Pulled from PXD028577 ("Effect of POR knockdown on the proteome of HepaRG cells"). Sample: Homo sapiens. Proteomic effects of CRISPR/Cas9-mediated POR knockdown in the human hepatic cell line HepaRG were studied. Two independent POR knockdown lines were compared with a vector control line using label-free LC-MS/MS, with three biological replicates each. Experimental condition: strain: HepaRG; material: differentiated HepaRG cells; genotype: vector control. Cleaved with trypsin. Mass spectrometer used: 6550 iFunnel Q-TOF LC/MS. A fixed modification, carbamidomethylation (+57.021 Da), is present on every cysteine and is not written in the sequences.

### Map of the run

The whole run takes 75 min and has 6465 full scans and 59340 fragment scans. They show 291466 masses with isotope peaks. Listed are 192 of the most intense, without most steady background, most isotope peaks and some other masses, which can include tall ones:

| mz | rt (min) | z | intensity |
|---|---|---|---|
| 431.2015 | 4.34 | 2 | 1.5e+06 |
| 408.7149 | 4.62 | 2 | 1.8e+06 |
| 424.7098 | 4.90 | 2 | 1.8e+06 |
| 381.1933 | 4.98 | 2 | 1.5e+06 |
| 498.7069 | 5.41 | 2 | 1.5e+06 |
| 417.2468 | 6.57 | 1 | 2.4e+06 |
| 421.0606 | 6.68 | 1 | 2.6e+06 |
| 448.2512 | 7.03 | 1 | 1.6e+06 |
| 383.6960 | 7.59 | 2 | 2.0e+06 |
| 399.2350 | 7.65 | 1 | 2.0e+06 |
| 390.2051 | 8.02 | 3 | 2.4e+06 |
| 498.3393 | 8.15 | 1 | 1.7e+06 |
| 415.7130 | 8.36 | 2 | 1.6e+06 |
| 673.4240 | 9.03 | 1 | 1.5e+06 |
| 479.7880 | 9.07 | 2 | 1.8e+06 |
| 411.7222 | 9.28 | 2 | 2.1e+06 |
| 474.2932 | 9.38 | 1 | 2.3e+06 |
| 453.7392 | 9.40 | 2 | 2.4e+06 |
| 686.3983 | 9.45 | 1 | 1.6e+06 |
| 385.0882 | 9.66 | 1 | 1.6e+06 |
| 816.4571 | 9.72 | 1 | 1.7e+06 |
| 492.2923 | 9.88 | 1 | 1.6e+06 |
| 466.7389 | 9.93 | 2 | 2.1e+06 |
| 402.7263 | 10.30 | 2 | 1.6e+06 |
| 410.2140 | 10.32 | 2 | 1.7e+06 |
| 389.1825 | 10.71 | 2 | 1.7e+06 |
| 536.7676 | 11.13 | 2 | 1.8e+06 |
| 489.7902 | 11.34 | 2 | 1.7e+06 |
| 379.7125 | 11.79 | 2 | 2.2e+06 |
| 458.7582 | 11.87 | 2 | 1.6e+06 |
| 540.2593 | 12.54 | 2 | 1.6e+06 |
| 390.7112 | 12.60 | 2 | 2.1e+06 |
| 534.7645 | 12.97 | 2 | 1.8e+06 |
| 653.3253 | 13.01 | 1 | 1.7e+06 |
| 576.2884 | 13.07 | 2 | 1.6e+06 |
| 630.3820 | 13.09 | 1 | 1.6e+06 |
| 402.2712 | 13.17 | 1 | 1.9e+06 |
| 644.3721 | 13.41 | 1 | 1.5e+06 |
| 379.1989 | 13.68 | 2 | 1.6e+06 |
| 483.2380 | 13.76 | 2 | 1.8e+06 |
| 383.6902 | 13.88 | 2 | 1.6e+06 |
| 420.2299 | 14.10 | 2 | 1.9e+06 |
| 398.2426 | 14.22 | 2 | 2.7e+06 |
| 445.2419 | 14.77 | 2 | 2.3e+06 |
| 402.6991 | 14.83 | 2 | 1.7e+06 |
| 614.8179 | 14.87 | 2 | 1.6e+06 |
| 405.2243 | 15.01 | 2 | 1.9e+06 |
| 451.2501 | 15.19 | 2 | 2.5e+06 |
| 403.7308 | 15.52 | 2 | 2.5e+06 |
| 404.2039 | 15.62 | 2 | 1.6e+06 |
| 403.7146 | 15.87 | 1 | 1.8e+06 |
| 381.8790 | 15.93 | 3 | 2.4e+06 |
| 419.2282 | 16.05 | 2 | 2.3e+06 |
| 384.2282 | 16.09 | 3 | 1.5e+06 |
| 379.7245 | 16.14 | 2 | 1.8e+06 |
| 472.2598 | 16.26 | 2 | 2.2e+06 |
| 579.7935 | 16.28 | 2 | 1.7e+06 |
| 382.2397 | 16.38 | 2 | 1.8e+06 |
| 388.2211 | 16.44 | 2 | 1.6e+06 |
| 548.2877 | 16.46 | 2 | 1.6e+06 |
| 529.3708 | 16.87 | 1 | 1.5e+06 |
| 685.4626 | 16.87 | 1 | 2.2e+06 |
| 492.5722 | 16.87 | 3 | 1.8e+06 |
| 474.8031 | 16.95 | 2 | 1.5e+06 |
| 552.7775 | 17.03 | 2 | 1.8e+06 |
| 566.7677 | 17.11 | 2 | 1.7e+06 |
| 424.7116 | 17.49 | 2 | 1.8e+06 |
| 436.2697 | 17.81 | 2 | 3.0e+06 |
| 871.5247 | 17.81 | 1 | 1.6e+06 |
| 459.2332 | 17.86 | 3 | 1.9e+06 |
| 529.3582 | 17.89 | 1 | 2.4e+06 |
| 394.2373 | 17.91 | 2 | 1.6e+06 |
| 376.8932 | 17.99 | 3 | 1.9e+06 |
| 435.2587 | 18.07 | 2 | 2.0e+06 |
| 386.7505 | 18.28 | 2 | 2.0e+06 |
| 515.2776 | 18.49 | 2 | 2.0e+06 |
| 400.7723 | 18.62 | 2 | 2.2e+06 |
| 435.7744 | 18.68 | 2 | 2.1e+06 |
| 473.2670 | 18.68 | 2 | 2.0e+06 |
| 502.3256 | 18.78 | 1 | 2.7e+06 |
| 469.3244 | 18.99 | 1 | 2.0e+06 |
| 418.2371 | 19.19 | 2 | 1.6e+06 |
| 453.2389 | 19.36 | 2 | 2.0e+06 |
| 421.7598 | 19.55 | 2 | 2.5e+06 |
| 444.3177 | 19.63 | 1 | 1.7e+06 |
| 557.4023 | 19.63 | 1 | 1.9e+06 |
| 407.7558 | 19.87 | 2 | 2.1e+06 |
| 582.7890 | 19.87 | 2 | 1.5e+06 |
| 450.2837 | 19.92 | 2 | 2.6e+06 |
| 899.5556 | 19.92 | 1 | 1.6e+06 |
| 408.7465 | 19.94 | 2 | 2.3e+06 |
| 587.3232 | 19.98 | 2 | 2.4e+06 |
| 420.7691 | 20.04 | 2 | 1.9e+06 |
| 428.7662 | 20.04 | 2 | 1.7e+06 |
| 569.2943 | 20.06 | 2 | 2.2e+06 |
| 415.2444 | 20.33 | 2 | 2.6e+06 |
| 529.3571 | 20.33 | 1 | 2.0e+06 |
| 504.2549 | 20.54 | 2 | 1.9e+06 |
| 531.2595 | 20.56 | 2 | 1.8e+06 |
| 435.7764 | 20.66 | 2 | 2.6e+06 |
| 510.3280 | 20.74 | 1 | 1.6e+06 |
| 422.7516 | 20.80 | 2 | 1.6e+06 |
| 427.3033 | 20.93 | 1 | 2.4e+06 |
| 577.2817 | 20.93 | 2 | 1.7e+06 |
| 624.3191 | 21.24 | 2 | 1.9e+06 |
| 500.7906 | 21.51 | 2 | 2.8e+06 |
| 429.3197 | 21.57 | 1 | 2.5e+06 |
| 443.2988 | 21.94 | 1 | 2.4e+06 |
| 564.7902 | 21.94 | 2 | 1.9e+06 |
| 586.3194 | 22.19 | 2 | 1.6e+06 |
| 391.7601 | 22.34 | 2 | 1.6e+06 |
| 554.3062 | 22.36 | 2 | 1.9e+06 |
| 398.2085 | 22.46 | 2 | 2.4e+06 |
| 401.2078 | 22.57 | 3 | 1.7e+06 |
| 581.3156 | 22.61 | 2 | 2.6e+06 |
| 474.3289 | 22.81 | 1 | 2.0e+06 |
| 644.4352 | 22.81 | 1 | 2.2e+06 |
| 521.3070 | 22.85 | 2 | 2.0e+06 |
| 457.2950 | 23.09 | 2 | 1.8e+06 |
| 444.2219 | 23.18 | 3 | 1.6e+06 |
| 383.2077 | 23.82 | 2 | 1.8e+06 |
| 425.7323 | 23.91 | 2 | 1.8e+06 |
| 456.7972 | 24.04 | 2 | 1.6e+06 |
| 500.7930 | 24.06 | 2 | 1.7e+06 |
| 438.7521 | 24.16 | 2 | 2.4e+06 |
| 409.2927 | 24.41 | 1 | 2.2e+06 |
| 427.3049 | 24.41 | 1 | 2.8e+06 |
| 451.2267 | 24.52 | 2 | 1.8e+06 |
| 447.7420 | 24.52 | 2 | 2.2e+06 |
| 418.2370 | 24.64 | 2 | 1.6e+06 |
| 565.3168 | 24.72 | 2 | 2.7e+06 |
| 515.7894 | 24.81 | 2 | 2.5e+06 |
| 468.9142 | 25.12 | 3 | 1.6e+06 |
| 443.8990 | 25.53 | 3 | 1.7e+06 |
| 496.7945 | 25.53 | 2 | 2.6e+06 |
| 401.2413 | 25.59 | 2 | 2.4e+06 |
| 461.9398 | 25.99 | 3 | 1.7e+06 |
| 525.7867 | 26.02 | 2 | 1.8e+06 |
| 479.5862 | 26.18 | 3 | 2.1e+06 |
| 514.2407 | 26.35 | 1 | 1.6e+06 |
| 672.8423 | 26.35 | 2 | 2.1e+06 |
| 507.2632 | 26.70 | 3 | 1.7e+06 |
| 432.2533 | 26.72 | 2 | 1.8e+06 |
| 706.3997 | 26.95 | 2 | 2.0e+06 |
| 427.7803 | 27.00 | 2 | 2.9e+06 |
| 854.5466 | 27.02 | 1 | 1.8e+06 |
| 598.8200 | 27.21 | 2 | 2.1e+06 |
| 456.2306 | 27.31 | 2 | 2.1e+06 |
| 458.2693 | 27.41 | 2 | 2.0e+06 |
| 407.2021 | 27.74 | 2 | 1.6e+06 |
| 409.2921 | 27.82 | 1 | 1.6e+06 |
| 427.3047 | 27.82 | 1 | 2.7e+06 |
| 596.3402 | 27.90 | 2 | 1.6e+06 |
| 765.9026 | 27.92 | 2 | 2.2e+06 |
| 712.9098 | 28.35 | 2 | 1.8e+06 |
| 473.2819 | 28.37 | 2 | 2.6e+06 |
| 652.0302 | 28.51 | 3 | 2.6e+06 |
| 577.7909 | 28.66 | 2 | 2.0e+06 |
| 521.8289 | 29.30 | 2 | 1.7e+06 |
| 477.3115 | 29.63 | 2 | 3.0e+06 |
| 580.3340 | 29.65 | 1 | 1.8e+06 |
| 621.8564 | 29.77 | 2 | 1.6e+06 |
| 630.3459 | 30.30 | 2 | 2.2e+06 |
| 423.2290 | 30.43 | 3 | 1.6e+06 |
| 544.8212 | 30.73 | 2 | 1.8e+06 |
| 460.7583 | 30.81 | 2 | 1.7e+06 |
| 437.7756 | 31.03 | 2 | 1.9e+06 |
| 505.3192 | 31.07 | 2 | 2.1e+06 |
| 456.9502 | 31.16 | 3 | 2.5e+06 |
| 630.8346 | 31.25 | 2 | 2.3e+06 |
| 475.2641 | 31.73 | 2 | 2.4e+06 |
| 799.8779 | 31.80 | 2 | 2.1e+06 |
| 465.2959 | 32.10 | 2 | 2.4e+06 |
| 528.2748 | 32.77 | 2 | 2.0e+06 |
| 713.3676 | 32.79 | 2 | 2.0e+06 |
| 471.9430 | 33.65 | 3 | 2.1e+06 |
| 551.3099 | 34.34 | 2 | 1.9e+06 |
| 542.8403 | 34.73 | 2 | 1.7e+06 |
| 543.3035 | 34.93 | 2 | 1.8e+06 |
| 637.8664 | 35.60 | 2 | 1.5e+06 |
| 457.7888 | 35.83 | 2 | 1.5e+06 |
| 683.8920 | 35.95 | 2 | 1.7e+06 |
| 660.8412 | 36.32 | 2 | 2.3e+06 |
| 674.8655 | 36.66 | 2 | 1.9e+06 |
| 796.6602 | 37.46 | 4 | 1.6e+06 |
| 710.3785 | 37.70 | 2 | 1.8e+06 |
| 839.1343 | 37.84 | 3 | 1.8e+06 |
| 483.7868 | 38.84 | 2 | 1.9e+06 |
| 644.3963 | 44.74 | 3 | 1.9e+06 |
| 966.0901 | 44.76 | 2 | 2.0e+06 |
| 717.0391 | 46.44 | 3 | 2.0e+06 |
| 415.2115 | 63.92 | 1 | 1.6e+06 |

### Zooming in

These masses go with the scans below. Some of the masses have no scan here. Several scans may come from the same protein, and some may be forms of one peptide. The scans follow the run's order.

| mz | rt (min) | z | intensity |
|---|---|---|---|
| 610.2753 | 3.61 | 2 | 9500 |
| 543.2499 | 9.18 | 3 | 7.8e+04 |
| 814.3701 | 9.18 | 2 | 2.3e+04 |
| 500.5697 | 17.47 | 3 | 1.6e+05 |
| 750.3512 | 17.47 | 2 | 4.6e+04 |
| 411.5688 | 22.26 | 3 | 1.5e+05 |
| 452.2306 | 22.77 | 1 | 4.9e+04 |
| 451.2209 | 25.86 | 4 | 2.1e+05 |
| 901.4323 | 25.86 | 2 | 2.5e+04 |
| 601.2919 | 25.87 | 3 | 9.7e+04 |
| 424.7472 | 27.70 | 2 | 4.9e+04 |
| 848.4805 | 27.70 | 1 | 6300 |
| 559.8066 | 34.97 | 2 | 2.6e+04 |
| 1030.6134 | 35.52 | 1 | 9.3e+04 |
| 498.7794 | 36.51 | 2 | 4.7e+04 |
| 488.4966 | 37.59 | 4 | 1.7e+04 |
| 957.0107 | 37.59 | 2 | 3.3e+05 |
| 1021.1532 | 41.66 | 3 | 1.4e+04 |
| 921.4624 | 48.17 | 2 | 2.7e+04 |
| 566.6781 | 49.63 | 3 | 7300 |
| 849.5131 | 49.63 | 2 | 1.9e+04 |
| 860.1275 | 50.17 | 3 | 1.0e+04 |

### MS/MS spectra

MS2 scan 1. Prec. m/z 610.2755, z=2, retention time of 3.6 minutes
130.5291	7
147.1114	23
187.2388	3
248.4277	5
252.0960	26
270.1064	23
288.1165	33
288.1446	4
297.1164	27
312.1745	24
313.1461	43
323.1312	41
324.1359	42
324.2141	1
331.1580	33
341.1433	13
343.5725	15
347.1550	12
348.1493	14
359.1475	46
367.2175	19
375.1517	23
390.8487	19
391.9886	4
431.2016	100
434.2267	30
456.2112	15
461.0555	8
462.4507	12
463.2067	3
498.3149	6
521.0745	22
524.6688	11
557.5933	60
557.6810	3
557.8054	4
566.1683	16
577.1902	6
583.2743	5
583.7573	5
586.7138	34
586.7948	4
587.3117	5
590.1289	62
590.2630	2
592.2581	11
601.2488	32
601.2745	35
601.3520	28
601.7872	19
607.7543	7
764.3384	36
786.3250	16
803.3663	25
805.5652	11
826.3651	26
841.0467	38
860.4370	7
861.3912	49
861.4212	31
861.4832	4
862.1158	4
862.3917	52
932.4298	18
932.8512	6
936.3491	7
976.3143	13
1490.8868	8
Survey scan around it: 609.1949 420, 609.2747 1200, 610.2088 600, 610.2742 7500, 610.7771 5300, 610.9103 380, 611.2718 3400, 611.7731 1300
Top candidate: EGTAPSENGETK
Confidence in the match: 90%
Alternatives: -
Protein: High mobility group nucleosome-binding domain-containing protein 3 (HMGN3, Q15651)
Identified fragments: 147.1114 y1+ | 270.1064 b3-H2O+ | 288.1165 b3+ | 341.1433 b4-H2O+ | 431.2016 y8++ | 434.2267 y4+ | 456.2112 b5+ | 601.2745 p-H2O++ | 764.3384 y7+ | 786.3250 b8+ | 861.3912 y8+ | 932.4298 y9+

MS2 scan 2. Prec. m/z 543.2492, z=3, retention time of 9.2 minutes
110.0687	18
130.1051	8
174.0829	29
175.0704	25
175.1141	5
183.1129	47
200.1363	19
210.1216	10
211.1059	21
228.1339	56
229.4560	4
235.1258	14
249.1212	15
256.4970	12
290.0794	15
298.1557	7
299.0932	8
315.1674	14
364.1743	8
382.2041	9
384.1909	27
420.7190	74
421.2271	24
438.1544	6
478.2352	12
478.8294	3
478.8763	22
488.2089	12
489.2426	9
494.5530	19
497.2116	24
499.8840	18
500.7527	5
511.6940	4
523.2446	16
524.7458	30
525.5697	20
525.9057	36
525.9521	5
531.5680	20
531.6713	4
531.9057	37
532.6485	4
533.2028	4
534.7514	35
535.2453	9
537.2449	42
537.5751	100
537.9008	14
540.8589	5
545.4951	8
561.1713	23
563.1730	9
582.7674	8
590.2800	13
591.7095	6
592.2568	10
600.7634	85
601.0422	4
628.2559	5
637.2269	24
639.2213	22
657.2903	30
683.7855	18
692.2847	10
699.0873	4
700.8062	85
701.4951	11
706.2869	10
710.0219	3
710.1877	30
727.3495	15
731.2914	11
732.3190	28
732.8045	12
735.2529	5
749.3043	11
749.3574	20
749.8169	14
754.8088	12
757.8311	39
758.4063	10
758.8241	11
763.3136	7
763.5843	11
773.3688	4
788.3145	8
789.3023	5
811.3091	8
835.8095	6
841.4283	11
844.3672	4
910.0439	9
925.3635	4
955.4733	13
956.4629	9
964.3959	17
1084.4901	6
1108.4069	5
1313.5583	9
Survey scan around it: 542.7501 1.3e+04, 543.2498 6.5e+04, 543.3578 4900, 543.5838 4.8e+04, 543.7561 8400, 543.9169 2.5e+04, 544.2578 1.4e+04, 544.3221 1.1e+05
Top candidate: LNSNDEDIHTANER
Confidence in the match: 99%
Alternatives: -
Protein: Argininosuccinate lyase (ASL, P04424)
Identified fragments: 110.0687 Imm-H | 200.1363 a2+ | 210.1216 b2-H2O+ | 211.1059 b2-NH3+ | 228.1339 b2+ | 315.1674 b3+ | 364.1743 y6++ | 420.7190 y7++ | 478.2352 y8++ | 489.2426 y4+ | 537.2449 p-H2O+++ | 537.5751 p-NH3+++ | 590.2800 y5+ | 657.2903 y11++ | 692.2847 y12-NH3++ | 700.8062 y12++ | 727.3495 y6+ | 749.3043 y13-NH3++ | 757.8311 y13++ | 788.3145 b7+ | 955.4733 y8+ | 1084.4901 y9+ | 1313.5583 y11+

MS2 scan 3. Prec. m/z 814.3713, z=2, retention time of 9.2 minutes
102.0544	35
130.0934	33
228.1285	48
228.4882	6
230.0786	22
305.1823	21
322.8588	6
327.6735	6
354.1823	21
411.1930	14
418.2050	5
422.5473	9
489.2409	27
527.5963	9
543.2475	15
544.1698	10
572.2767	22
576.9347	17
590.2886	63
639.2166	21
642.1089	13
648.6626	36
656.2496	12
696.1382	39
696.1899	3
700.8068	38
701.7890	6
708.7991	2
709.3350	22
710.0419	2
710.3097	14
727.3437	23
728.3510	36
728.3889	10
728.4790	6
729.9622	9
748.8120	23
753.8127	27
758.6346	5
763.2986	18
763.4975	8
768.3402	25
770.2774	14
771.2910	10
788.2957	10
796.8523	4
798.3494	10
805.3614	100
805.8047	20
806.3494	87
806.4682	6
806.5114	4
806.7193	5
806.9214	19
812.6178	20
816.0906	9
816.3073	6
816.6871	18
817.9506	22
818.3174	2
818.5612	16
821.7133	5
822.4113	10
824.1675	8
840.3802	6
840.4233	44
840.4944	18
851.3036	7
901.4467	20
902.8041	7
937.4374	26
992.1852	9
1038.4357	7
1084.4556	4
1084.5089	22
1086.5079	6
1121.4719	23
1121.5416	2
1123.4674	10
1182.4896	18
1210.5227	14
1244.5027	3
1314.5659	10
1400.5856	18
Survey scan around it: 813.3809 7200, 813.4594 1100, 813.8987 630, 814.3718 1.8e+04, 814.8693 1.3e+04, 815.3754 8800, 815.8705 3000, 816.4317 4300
The same neutral mass as scan 2, in a different charge state and at about the same time. Shared peaks include that scan's b2+, b7+, y4+, y5+, y6+, y9+ and y12++.
Top candidate: LNSNDEDIHTANER
Confidence in the match: 99%
Alternatives: -
Protein: Argininosuccinate lyase (ASL, P04424)
Identified fragments: 102.0544 Imm-E | 228.1285 b2+ | 411.1930 b4-H2O+ | 418.2050 y3+ | 489.2409 y4+ | 572.2767 y5-H2O+ | 590.2886 y5+ | 656.2496 b6-NH3+ | 700.8068 y12++ | 709.3350 y6-H2O+ | 710.3097 y6-NH3+ | 727.3437 y6+ | 748.8120 y13-H2O++ | 770.2774 b7-H2O+ | 771.2910 b7-NH3+ | 788.2957 b7+ | 805.3614 p-H2O++ | 822.4113 y7-H2O+ | 840.4233 y7+ | 937.4374 y8-H2O+ | 1038.4357 b9+ | 1084.5089 y9+ | 1121.4719 b10-H2O+ | 1182.4896 y10-NH3+ | 1210.5227 b11+ | 1400.5856 y12+

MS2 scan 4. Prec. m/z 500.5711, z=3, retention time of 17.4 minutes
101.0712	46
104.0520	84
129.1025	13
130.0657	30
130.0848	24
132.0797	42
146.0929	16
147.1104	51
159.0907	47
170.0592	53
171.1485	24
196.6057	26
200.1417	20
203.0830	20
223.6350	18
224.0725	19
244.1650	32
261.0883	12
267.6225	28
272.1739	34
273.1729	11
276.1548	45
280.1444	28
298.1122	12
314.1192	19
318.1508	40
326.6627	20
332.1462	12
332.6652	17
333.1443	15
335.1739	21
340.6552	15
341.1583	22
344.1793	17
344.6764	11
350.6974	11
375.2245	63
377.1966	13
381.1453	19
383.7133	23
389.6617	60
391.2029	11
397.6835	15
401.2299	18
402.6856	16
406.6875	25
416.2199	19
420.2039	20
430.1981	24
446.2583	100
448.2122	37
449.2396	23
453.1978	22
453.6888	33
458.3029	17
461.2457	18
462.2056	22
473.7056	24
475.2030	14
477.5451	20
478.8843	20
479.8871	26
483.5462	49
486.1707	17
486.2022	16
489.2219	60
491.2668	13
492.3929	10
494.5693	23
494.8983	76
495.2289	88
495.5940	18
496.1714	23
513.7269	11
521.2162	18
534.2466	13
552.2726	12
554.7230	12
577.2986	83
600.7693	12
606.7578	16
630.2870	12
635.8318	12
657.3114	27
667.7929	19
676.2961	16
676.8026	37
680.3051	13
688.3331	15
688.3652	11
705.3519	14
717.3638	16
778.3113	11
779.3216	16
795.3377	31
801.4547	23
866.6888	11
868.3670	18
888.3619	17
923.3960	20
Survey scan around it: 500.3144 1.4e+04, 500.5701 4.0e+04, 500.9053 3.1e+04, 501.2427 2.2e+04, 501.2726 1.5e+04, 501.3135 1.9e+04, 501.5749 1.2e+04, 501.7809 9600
Top candidate: WLHNEDQMAVEK
Confidence in the match: 99%
Alternatives: -
Protein: Transaldolase (TALDO1, P37837)
Identified fragments: 101.0712 Imm-Q | 104.0520 Imm-M | 129.1025 y1-H2O+ | 130.0657 y2-NH3++ | 130.0848 y1-NH3+ | 147.1104 y1+ | 159.0907 Imm-W | 203.0830 int(MA) | 223.6350 y4++ | 267.6225 b4-NH3++ | 272.1739 a2+ | 276.1548 y2+ | 280.1444 y5-H2O++ | 332.1462 b5-NH3++ | 340.6552 b5++ | 344.1793 y6-H2O++ | 344.6764 y6-NH3++ | 375.2245 y3+ | 389.6617 b6-NH3++ | 446.2583 y4+ | 453.1978 b7-H2O++ | 453.6888 b7-NH3++ | 462.2056 b7++ | 494.5693 p-H2O+++ | 494.8983 p-NH3+++ | 495.2289 p-NH3+++ isotope | 534.2466 b4-NH3+ | 554.7230 b9-NH3++ | 577.2986 y5+ | 600.7693 y10++ | 657.3114 y11++ | 680.3051 b5+ | 688.3331 y6-NH3+ | 705.3519 y6+ | 778.3113 b6-NH3+ | 795.3377 b6+ | 923.3960 b7+

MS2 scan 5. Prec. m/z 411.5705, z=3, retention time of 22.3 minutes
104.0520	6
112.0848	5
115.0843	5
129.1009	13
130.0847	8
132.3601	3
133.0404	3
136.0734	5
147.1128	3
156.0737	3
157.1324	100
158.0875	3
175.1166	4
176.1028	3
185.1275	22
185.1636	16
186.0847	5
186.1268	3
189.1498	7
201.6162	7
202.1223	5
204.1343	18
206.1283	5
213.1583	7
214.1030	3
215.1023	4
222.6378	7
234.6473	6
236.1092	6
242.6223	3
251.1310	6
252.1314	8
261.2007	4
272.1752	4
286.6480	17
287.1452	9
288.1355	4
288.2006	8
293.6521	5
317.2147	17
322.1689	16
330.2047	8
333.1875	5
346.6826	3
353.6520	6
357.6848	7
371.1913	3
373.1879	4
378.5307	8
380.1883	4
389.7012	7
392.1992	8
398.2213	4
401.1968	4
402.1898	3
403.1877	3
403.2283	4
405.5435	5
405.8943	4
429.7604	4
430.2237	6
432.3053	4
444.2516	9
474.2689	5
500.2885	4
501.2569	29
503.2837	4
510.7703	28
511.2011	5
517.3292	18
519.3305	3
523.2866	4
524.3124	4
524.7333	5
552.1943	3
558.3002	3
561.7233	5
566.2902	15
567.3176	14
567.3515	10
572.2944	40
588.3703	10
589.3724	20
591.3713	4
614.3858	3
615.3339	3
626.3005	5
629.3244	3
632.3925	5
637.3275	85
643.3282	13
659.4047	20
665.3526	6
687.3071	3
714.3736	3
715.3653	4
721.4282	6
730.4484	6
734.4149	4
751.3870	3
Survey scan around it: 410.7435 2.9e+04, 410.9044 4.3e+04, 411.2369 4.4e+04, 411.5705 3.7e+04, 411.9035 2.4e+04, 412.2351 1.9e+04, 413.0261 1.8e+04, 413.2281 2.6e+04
Top candidate: VN[Deamidated]KKPVYDLR
Confidence in the match: 65%
Alternatives: -
Protein: Titin (TTN, Q8WZ42), if the peptide is right
Identified fragments: 112.0848 Imm-R-NH3 | 136.0734 Imm-Y | 175.1166 y1+ | 202.1223 y3++ | 215.1023 b2+ | 288.2006 y2+ | 333.1875 y5++ | 403.2283 y3+ | 405.8943 p-NH3+++ | 566.2902 y4+ | 567.3176 y9++ | 665.3526 y5+

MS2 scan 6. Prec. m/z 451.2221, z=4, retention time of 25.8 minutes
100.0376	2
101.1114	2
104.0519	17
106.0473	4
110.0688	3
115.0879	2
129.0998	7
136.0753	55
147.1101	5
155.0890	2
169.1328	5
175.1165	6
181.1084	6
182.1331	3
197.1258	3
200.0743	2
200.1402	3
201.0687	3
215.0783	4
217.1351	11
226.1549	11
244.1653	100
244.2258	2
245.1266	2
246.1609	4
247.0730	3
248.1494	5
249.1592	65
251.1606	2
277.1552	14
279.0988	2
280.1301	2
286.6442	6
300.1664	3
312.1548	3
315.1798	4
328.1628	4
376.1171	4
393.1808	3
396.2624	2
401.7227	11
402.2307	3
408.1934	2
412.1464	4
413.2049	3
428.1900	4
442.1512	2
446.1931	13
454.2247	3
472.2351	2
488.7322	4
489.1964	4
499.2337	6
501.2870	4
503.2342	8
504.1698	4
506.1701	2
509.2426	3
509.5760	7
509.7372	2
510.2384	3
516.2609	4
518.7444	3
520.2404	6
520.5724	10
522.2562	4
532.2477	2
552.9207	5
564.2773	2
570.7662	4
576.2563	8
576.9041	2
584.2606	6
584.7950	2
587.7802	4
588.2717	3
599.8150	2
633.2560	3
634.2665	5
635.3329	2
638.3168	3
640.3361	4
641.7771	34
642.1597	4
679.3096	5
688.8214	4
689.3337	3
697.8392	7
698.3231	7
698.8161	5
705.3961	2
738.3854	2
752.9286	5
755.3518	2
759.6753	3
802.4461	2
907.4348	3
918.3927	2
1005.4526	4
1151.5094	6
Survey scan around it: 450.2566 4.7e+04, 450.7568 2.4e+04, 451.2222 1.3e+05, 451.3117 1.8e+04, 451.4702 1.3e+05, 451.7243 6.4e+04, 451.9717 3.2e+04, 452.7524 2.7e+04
Top candidate: YLMDEGAHLHIYDPK
Confidence in the match: 99%
Alternatives: -
Protein: UDP-glucose 6-dehydrogenase (UGDH, O60701)
Identified fragments: 104.0519 Imm-M | 110.0688 Imm-H | 136.0753 Imm-Y | 147.1101 y1+ | 226.1549 y2-H2O+ | 244.1653 y2+ | 247.0730 int(MD) | 249.1592 a2+ | 277.1552 b2+ | 279.0988 int(YD) | 376.1171 int(MDE) | 408.1934 b3+ | 509.2426 y13+++ | 520.2404 b13+++ | 520.5724 b13+++ isotope | 522.2562 y4+ | 584.2606 b10++ | 634.2665 b5-H2O+ | 635.3329 y5+ | 640.3361 y11++ | 688.8214 y12-H2O++ | 689.3337 y12-NH3++ | 697.8392 y12++

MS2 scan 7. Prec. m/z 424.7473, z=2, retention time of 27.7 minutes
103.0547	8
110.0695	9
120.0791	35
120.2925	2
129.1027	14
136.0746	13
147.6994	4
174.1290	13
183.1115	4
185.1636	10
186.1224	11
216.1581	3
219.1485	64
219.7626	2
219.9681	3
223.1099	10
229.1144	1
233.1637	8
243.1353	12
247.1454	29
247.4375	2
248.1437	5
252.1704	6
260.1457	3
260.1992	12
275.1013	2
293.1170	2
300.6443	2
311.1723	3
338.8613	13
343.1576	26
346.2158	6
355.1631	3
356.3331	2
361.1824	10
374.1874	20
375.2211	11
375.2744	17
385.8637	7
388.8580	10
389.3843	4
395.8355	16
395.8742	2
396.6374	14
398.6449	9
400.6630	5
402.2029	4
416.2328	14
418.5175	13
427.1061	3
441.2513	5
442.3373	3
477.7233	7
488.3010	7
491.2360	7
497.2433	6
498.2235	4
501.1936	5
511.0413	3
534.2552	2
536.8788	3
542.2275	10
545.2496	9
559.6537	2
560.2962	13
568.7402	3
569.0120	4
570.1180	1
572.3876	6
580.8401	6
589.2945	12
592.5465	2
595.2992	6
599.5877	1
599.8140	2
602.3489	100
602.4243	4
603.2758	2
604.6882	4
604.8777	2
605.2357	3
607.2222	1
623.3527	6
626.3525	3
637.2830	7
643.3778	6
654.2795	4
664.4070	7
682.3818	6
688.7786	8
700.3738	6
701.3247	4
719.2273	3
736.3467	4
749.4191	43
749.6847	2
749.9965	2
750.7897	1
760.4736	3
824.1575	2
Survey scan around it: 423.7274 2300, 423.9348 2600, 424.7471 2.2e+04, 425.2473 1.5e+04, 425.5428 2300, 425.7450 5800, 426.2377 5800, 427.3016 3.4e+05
Top candidate: VFNIDLK
Confidence in the match: 98%
Alternatives: -
Protein: Gamma-interferon-inducible protein 16 (IFI16, Q16666)
Identified fragments: 120.0791 Imm-F | 129.1027 y1-H2O+ | 219.1485 a2+ | 247.1454 b2+ | 260.1992 y2+ | 343.1576 int(NID) | 361.1824 b3+ | 375.2211 y3+ | 416.2328 p-NH3++ | 488.3010 y4+ | 589.2945 b5+ | 602.3489 y5+ | 749.4191 y6+

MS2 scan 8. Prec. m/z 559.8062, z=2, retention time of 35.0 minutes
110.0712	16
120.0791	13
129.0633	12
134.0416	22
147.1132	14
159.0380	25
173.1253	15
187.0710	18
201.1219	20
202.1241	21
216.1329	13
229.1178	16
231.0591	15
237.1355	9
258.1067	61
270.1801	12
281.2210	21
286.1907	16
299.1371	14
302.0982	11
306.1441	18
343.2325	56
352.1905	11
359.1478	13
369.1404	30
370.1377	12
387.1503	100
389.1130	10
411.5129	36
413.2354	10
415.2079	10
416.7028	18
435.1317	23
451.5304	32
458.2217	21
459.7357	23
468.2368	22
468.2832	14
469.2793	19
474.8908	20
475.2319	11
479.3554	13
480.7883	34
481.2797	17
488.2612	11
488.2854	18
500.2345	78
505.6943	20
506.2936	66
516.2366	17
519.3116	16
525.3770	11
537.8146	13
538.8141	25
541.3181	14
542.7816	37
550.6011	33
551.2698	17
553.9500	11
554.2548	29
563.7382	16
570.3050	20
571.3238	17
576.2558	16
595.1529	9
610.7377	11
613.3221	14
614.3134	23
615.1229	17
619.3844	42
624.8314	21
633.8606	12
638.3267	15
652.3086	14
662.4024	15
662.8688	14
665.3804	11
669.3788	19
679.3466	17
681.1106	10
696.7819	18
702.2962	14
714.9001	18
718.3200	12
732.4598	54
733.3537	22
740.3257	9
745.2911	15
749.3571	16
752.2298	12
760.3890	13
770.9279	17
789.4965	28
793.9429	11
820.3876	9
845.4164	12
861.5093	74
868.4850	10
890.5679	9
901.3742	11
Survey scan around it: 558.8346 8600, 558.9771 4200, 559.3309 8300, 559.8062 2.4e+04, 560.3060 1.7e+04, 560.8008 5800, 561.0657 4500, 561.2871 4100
Top candidate: EQELKSRTK
Confidence in the match: 70%
Alternatives: -
Protein: Titin (TTN, Q8WZ42), if the peptide is right
Identified fragments: 147.1132 y1+ | 258.1067 b2+ | 359.1478 a3+ | 369.1404 b3-H2O+ | 387.1503 b3+ | 500.2345 b4+ | 619.3844 y5+ | 732.4598 y6+ | 861.5093 y7+

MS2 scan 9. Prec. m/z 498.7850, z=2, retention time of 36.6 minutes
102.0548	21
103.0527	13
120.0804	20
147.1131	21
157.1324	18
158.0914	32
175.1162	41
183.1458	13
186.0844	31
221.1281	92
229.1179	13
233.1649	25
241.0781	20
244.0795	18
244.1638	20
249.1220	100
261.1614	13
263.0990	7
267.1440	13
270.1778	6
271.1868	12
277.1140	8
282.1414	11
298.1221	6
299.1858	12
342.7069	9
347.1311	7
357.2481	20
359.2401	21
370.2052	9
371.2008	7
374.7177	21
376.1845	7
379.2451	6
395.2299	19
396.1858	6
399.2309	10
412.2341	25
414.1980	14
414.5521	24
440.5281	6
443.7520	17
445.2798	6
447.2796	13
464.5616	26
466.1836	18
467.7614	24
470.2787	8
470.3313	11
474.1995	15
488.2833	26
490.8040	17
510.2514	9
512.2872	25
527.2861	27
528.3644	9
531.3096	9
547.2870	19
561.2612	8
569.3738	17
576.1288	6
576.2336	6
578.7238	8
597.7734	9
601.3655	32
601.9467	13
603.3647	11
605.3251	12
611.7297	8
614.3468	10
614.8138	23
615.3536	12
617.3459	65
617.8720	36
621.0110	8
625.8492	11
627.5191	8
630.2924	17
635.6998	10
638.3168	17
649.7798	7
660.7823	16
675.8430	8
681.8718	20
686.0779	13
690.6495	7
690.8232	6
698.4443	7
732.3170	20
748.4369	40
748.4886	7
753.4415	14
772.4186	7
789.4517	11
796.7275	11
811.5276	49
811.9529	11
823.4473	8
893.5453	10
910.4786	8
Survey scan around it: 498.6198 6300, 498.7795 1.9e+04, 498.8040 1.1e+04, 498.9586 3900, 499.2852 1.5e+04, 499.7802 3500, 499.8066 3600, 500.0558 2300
Top candidate: TFFLEALR
Confidence in the match: 90%
Alternatives: -
Protein: Haloacid dehalogenase-like hydrolase domain-containing protein 2 (HDHD2, Q9H0R4)
Identified fragments: 102.0548 Imm-E | 120.0804 Imm-F | 158.0914 y1-NH3+ | 175.1162 y1+ | 221.1281 a2+ | 249.1220 b2+ | 359.2401 y3+ | 374.7177 y6++ | 396.1858 b3+ | 470.2787 y4-H2O+ | 488.2833 y4+ | 601.3655 y5+ | 638.3168 b5+ | 748.4369 y6+

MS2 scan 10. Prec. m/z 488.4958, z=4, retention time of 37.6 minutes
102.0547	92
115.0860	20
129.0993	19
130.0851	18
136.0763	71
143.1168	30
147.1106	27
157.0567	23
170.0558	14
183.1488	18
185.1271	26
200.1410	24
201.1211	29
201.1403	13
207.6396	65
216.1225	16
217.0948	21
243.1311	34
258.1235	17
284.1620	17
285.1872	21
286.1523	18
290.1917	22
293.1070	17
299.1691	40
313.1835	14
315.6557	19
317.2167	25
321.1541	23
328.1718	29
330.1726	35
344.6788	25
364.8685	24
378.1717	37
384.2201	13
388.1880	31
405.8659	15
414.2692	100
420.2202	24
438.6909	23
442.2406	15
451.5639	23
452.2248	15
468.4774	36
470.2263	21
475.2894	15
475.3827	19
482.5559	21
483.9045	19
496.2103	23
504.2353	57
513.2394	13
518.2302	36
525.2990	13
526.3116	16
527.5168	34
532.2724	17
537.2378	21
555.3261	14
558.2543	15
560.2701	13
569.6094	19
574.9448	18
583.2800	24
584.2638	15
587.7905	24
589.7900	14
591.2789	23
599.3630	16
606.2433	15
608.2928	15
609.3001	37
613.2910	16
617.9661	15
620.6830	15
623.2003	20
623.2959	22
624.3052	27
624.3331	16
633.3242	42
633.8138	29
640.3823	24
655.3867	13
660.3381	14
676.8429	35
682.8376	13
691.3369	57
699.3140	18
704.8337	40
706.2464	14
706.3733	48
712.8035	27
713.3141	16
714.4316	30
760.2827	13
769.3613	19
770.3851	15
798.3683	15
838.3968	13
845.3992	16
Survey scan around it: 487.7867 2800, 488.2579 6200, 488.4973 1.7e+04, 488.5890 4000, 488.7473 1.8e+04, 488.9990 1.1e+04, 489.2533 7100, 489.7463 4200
Top candidate: INAWNSPTLPIYEPGLK with a calcium ion in place of two protons (+37.947 Da) (unlocalised)
Confidence in the match: 25%
Alternatives: -
Protein: UDP-glucose 6-dehydrogenase (UGDH, O60701), if the peptide is right
Identified fragments: 130.0851 y1-NH3+ | 136.0763 Imm-Y | 147.1106 y1+ | 200.1410 a2+ | 207.6396 y4++ | 299.1691 b3+ | 317.2167 y3+ | 414.2692 y4+ | 633.3242 y11++ | 676.8429 y12++

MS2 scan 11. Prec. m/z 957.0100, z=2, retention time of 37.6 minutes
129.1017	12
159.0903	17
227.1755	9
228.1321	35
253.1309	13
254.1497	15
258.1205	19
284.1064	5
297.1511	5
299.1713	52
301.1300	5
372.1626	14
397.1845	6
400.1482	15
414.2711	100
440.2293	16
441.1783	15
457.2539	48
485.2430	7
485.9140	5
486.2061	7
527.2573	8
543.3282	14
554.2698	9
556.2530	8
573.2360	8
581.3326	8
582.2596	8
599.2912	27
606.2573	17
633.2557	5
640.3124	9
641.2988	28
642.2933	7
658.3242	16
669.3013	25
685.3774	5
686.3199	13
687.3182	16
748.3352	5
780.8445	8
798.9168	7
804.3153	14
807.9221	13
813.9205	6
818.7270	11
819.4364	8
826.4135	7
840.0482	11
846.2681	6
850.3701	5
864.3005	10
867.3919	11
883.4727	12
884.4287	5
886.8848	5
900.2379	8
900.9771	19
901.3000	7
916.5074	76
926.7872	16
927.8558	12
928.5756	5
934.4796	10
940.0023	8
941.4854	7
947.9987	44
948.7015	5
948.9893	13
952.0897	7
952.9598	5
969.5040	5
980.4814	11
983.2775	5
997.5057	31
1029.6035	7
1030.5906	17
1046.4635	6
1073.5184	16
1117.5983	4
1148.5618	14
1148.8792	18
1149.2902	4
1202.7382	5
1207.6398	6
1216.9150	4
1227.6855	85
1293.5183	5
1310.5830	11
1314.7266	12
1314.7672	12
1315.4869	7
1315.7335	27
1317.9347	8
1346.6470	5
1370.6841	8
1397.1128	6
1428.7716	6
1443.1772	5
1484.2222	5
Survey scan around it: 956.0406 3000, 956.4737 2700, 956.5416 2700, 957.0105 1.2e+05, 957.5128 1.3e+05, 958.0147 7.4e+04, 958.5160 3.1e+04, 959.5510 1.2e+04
Top candidate: INAWNSPTLPIYEPGLK
Confidence in the match: 99%
Alternatives: -
Protein: UDP-glucose 6-dehydrogenase (UGDH, O60701)
Identified fragments: 129.1017 y1-H2O+ | 159.0903 Imm-W | 228.1321 b2+ | 258.1205 int(AW) | 299.1713 b3+ | 301.1300 int(WN) | 372.1626 int(NAW) | 414.2711 y4+ | 457.2539 a4+ | 485.2430 b4+ | 486.2061 int(NAWN) | 582.2596 b5-NH3+ | 599.2912 b5+ | 658.3242 a6+ | 669.3013 b6-NH3+ | 686.3199 b6+ | 798.9168 y14-H2O++ | 807.9221 y14++ | 867.3919 b8-NH3+ | 884.4287 b8+ | 916.5074 y8+ | 947.9987 p-H2O++ | 969.5040 a9+ | 980.4814 b9-NH3+ | 997.5057 b9+ | 1029.6035 y9+ | 1207.6398 b11+ | 1227.6855 y11+ | 1314.7266 y12+ | 1370.6841 b12+ | 1428.7716 y13+

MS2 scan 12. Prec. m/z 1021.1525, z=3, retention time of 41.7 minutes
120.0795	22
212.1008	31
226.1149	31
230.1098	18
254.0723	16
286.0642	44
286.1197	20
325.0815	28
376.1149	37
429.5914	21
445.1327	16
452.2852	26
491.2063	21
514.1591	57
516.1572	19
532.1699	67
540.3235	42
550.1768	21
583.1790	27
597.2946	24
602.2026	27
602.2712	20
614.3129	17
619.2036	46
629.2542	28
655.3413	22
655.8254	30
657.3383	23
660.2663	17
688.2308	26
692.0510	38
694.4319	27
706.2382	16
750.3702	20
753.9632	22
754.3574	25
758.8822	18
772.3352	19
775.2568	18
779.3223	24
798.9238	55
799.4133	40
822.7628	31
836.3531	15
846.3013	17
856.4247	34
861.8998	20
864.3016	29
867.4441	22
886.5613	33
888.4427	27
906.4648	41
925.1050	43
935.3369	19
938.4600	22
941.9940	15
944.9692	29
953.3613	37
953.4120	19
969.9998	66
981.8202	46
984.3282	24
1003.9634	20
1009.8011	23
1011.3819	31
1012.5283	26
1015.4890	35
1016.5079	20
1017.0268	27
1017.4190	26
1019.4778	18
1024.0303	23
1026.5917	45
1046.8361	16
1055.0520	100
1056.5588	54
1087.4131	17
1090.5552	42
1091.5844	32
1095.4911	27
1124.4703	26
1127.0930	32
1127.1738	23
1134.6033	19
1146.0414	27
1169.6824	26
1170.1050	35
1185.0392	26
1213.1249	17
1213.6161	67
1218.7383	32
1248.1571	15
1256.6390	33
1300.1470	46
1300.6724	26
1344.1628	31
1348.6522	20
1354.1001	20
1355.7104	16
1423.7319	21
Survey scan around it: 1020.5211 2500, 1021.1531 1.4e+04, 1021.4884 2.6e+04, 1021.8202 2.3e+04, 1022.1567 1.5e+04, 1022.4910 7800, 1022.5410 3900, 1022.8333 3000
Top candidate: [Acetyl]-MDSSSSSSAAGLGAVDPQLQHFIEVETQK
Confidence in the match: 90%
Alternatives: -
Protein: Mitochondrial import inner membrane translocase subunit Tim8 A (TIMM8A, O60220)
Identified fragments: 120.0795 Imm-F | 376.1149 b3+ | 445.1327 b4-H2O+ | 532.1699 b5-H2O+ | 550.1768 b5+ | 619.2036 b6-H2O+ | 706.2382 b7-H2O+ | 798.9238 y13++ | 856.4247 y14++ | 864.3016 b9-H2O+ | 935.3369 b10-H2O+ | 953.3613 b10+ | 969.9998 y17++ | 1015.4890 p-NH3+++ | 1055.0520 y19++ | 1090.5552 y20++ | 1213.1249 y23++ | 1256.6390 y24++ | 1300.1470 y25++

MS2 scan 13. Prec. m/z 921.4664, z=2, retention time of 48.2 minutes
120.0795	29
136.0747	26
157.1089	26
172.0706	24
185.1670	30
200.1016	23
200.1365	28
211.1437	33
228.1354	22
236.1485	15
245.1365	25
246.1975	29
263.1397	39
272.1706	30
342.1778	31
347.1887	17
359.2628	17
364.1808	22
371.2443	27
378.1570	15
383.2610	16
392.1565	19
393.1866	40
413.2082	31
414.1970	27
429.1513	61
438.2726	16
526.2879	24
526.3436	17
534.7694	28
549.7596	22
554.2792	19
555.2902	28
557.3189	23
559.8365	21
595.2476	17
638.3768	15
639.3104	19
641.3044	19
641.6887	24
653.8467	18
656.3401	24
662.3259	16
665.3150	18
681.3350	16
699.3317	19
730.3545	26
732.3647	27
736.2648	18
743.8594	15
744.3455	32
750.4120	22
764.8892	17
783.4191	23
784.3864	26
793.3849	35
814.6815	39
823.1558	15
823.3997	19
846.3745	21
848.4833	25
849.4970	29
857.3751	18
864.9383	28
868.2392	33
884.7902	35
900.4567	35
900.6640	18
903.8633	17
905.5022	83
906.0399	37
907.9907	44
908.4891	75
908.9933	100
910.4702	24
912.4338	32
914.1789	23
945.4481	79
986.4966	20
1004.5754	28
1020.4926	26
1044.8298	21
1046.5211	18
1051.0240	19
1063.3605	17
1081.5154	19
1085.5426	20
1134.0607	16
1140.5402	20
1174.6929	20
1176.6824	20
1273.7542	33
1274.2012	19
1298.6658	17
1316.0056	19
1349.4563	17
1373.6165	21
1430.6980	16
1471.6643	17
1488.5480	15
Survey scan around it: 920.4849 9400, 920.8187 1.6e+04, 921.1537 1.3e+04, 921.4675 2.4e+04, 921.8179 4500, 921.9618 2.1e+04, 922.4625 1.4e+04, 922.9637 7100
Top candidate: no peptide assigned

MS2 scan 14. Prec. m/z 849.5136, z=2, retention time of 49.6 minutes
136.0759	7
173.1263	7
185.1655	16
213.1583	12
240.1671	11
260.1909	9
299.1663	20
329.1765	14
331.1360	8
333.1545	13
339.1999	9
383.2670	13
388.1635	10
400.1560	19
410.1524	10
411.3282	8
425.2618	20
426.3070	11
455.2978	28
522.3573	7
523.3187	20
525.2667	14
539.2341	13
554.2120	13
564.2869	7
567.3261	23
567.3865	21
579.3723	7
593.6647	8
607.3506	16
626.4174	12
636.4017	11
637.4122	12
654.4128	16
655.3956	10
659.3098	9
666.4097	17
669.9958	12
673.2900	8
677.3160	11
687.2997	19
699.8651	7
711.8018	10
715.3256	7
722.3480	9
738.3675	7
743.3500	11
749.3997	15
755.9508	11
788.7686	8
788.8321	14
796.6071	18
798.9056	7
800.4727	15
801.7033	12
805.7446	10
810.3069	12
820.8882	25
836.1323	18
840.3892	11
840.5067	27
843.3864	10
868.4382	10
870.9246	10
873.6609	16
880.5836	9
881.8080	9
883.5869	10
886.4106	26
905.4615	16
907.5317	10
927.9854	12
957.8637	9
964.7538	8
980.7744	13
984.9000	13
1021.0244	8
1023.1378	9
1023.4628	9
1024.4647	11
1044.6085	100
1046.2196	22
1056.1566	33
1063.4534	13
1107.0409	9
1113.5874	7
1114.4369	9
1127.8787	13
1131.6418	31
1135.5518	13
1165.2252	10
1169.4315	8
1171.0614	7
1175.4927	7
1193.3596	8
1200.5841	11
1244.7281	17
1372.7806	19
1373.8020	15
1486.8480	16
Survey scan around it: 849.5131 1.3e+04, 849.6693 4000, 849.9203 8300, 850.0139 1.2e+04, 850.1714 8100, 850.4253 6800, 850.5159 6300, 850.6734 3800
Top candidate: VLIGALSPGLAADFLLK
Confidence in the match: 90%
Alternatives: -
Protein: Methylmalonic aciduria type A protein, mitochondrial (MMAA, Q8IVH4)
Identified fragments: 185.1655 a2+ | 213.1583 b2+ | 339.1999 int(PGLA) | 383.2670 b4+ | 525.2667 int(PGLAAD) | 567.3865 b6+ | 636.4017 b7-H2O+ | 654.4128 b7+ | 840.5067 p-H2O++ | 1044.6085 y10+ | 1131.6418 y11+ | 1244.7281 y12+ | 1372.7806 y14+

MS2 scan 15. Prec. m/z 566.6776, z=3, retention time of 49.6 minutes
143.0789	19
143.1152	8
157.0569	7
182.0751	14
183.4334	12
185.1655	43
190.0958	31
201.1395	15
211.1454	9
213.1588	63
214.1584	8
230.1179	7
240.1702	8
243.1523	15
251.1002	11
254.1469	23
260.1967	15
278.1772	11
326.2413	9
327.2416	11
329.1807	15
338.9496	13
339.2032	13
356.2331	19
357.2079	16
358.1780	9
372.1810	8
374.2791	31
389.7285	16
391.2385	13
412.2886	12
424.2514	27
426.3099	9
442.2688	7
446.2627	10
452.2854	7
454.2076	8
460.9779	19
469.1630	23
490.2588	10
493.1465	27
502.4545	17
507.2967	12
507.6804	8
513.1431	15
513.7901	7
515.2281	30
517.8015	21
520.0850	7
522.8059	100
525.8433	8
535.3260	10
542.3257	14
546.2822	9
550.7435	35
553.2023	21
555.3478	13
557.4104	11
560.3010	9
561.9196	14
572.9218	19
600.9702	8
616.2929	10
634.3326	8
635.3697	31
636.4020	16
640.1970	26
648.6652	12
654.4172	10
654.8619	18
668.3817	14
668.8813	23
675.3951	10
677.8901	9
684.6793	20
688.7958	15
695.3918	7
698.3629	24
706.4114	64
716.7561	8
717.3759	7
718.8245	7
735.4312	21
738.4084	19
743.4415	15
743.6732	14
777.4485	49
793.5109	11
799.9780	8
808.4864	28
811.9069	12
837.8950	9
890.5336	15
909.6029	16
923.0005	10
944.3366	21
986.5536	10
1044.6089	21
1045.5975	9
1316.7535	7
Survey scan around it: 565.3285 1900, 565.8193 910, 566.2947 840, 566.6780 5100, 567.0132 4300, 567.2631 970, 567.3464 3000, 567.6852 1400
Same neutral mass as scan 14, in a different charge state and at about the same time. Recurring here: that scan's b2+, b7+ and y10+.
Top candidate: VLIGALSPGLAADFLLK
Confidence in the match: 99%
Alternatives: -
Protein: Methylmalonic aciduria type A protein, mitochondrial (MMAA, Q8IVH4)
Identified fragments: 185.1655 a2+ | 213.1588 b2+ | 260.1967 y2+ | 326.2413 b3+ | 329.1807 int(GALS) | 339.2032 int(PGLA) | 522.8059 y10++ | 635.3697 y5+ | 636.4020 b7-H2O+ | 654.4172 b7+ | 677.8901 y14-H2O++ | 706.4114 y6+ | 743.4415 y15++ | 777.4485 y7+ | 799.9780 y16++ | 808.4864 b9+ | 890.5336 y8+ | 1044.6089 y10+

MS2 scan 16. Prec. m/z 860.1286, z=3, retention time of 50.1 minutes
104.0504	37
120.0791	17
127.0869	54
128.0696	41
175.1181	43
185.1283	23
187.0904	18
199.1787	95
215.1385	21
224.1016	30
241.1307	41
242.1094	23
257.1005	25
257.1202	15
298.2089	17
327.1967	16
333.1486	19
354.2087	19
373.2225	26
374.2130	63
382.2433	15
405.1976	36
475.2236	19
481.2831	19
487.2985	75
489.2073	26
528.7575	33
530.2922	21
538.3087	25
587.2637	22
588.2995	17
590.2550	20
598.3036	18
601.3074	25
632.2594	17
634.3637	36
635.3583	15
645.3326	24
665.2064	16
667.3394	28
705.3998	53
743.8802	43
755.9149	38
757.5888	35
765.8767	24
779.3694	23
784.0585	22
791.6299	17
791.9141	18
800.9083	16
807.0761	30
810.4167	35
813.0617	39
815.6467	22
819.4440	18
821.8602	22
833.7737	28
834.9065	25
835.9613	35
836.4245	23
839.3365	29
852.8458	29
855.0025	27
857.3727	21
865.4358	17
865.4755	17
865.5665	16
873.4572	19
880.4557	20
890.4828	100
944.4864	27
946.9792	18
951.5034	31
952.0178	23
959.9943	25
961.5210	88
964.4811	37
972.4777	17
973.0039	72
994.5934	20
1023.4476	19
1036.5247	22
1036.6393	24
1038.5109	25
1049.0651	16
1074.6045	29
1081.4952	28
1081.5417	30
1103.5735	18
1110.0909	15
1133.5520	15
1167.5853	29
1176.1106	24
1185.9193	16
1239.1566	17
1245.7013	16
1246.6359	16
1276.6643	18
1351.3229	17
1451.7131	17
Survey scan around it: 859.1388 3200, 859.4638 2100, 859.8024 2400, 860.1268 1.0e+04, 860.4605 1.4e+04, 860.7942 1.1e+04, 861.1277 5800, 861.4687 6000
Top candidate: ILTTNTWSSELSK[Carbamyl]LAANAFLAQR
Confidence in the match: 90%
Alternatives: -
Protein: UDP-glucose 6-dehydrogenase (UGDH, O60701)
Identified fragments: 120.0791 Imm-F | 175.1181 y1+ | 199.1787 a2+ | 374.2130 y3+ | 487.2985 y4+ | 489.2073 int(NTWS) | 634.3637 y5+ | 705.3998 y6+ | 743.8802 b13-H2O++ | 800.9083 b14-NH3++ | 819.4440 y7+ | 836.4245 b15-NH3++ | 873.4572 y8-NH3+ | 880.4557 b16++ | 890.4828 y8+ | 944.4864 y9-NH3+ | 961.5210 y9+ | 964.4811 b18-NH3++ | 973.0039 b18++ | 1074.6045 y10+ | 1133.5520 b10+ | 1167.5853 y21-H2O++ | 1245.7013 y11+ | 1246.6359 b11+

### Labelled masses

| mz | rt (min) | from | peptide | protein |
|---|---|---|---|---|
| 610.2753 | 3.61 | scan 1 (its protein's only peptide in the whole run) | EGTAPSENGETK | HMGN3 (rests on one peptide) |
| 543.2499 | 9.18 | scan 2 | LNSNDEDIHTANER | ASL |
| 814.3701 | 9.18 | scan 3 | LNSNDEDIHTANER | ASL |
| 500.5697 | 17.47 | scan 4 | WLHNEDQMAVEK | TALDO1 |
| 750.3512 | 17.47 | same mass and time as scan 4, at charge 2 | WLHNEDQMAVEK | TALDO1 |
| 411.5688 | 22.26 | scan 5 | VN[Deamidated]KKPVYDLR (uncertain) | TTN, if the peptide is right |
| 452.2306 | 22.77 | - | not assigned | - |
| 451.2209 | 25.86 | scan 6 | YLMDEGAHLHIYDPK | UGDH |
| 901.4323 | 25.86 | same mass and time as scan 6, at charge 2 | YLMDEGAHLHIYDPK | UGDH |
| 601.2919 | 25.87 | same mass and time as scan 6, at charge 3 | YLMDEGAHLHIYDPK | UGDH |
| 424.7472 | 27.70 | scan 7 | VFNIDLK | IFI16 |
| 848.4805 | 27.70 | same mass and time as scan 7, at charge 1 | VFNIDLK | IFI16 |
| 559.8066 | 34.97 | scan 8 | EQELKSRTK (uncertain) | TTN, if the peptide is right |
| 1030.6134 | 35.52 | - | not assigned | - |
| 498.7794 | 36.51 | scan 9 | TFFLEALR | HDHD2 |
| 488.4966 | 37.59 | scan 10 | INAWNSPTLPIYEPGLK with a calcium ion in place of two protons (+37.947 Da); the site is not settled (only a guess) | UGDH, if the peptide is right |
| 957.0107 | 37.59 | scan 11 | INAWNSPTLPIYEPGLK | UGDH |
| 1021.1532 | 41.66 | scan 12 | [Acetyl]-MDSSSSSSAAGLGAVDPQLQHFIEVETQK | TIMM8A |
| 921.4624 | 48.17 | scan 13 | not assigned | - |
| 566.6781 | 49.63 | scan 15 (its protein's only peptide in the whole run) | VLIGALSPGLAADFLLK | MMAA (rests on one peptide) |
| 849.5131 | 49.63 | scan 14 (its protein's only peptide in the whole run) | VLIGALSPGLAADFLLK | MMAA (rests on one peptide) |
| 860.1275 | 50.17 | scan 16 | ILTTNTWSSELSK[Carbamyl]LAANAFLAQR | UGDH |

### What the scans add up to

- Scans 6, 11 and 16: 3 peptides of UDP-glucose 6-dehydrogenase (UGDH, O60701). These scans cover residues 42-58, 208-230 and 356-370 of its 494 residues. Scan 10 may belong here too.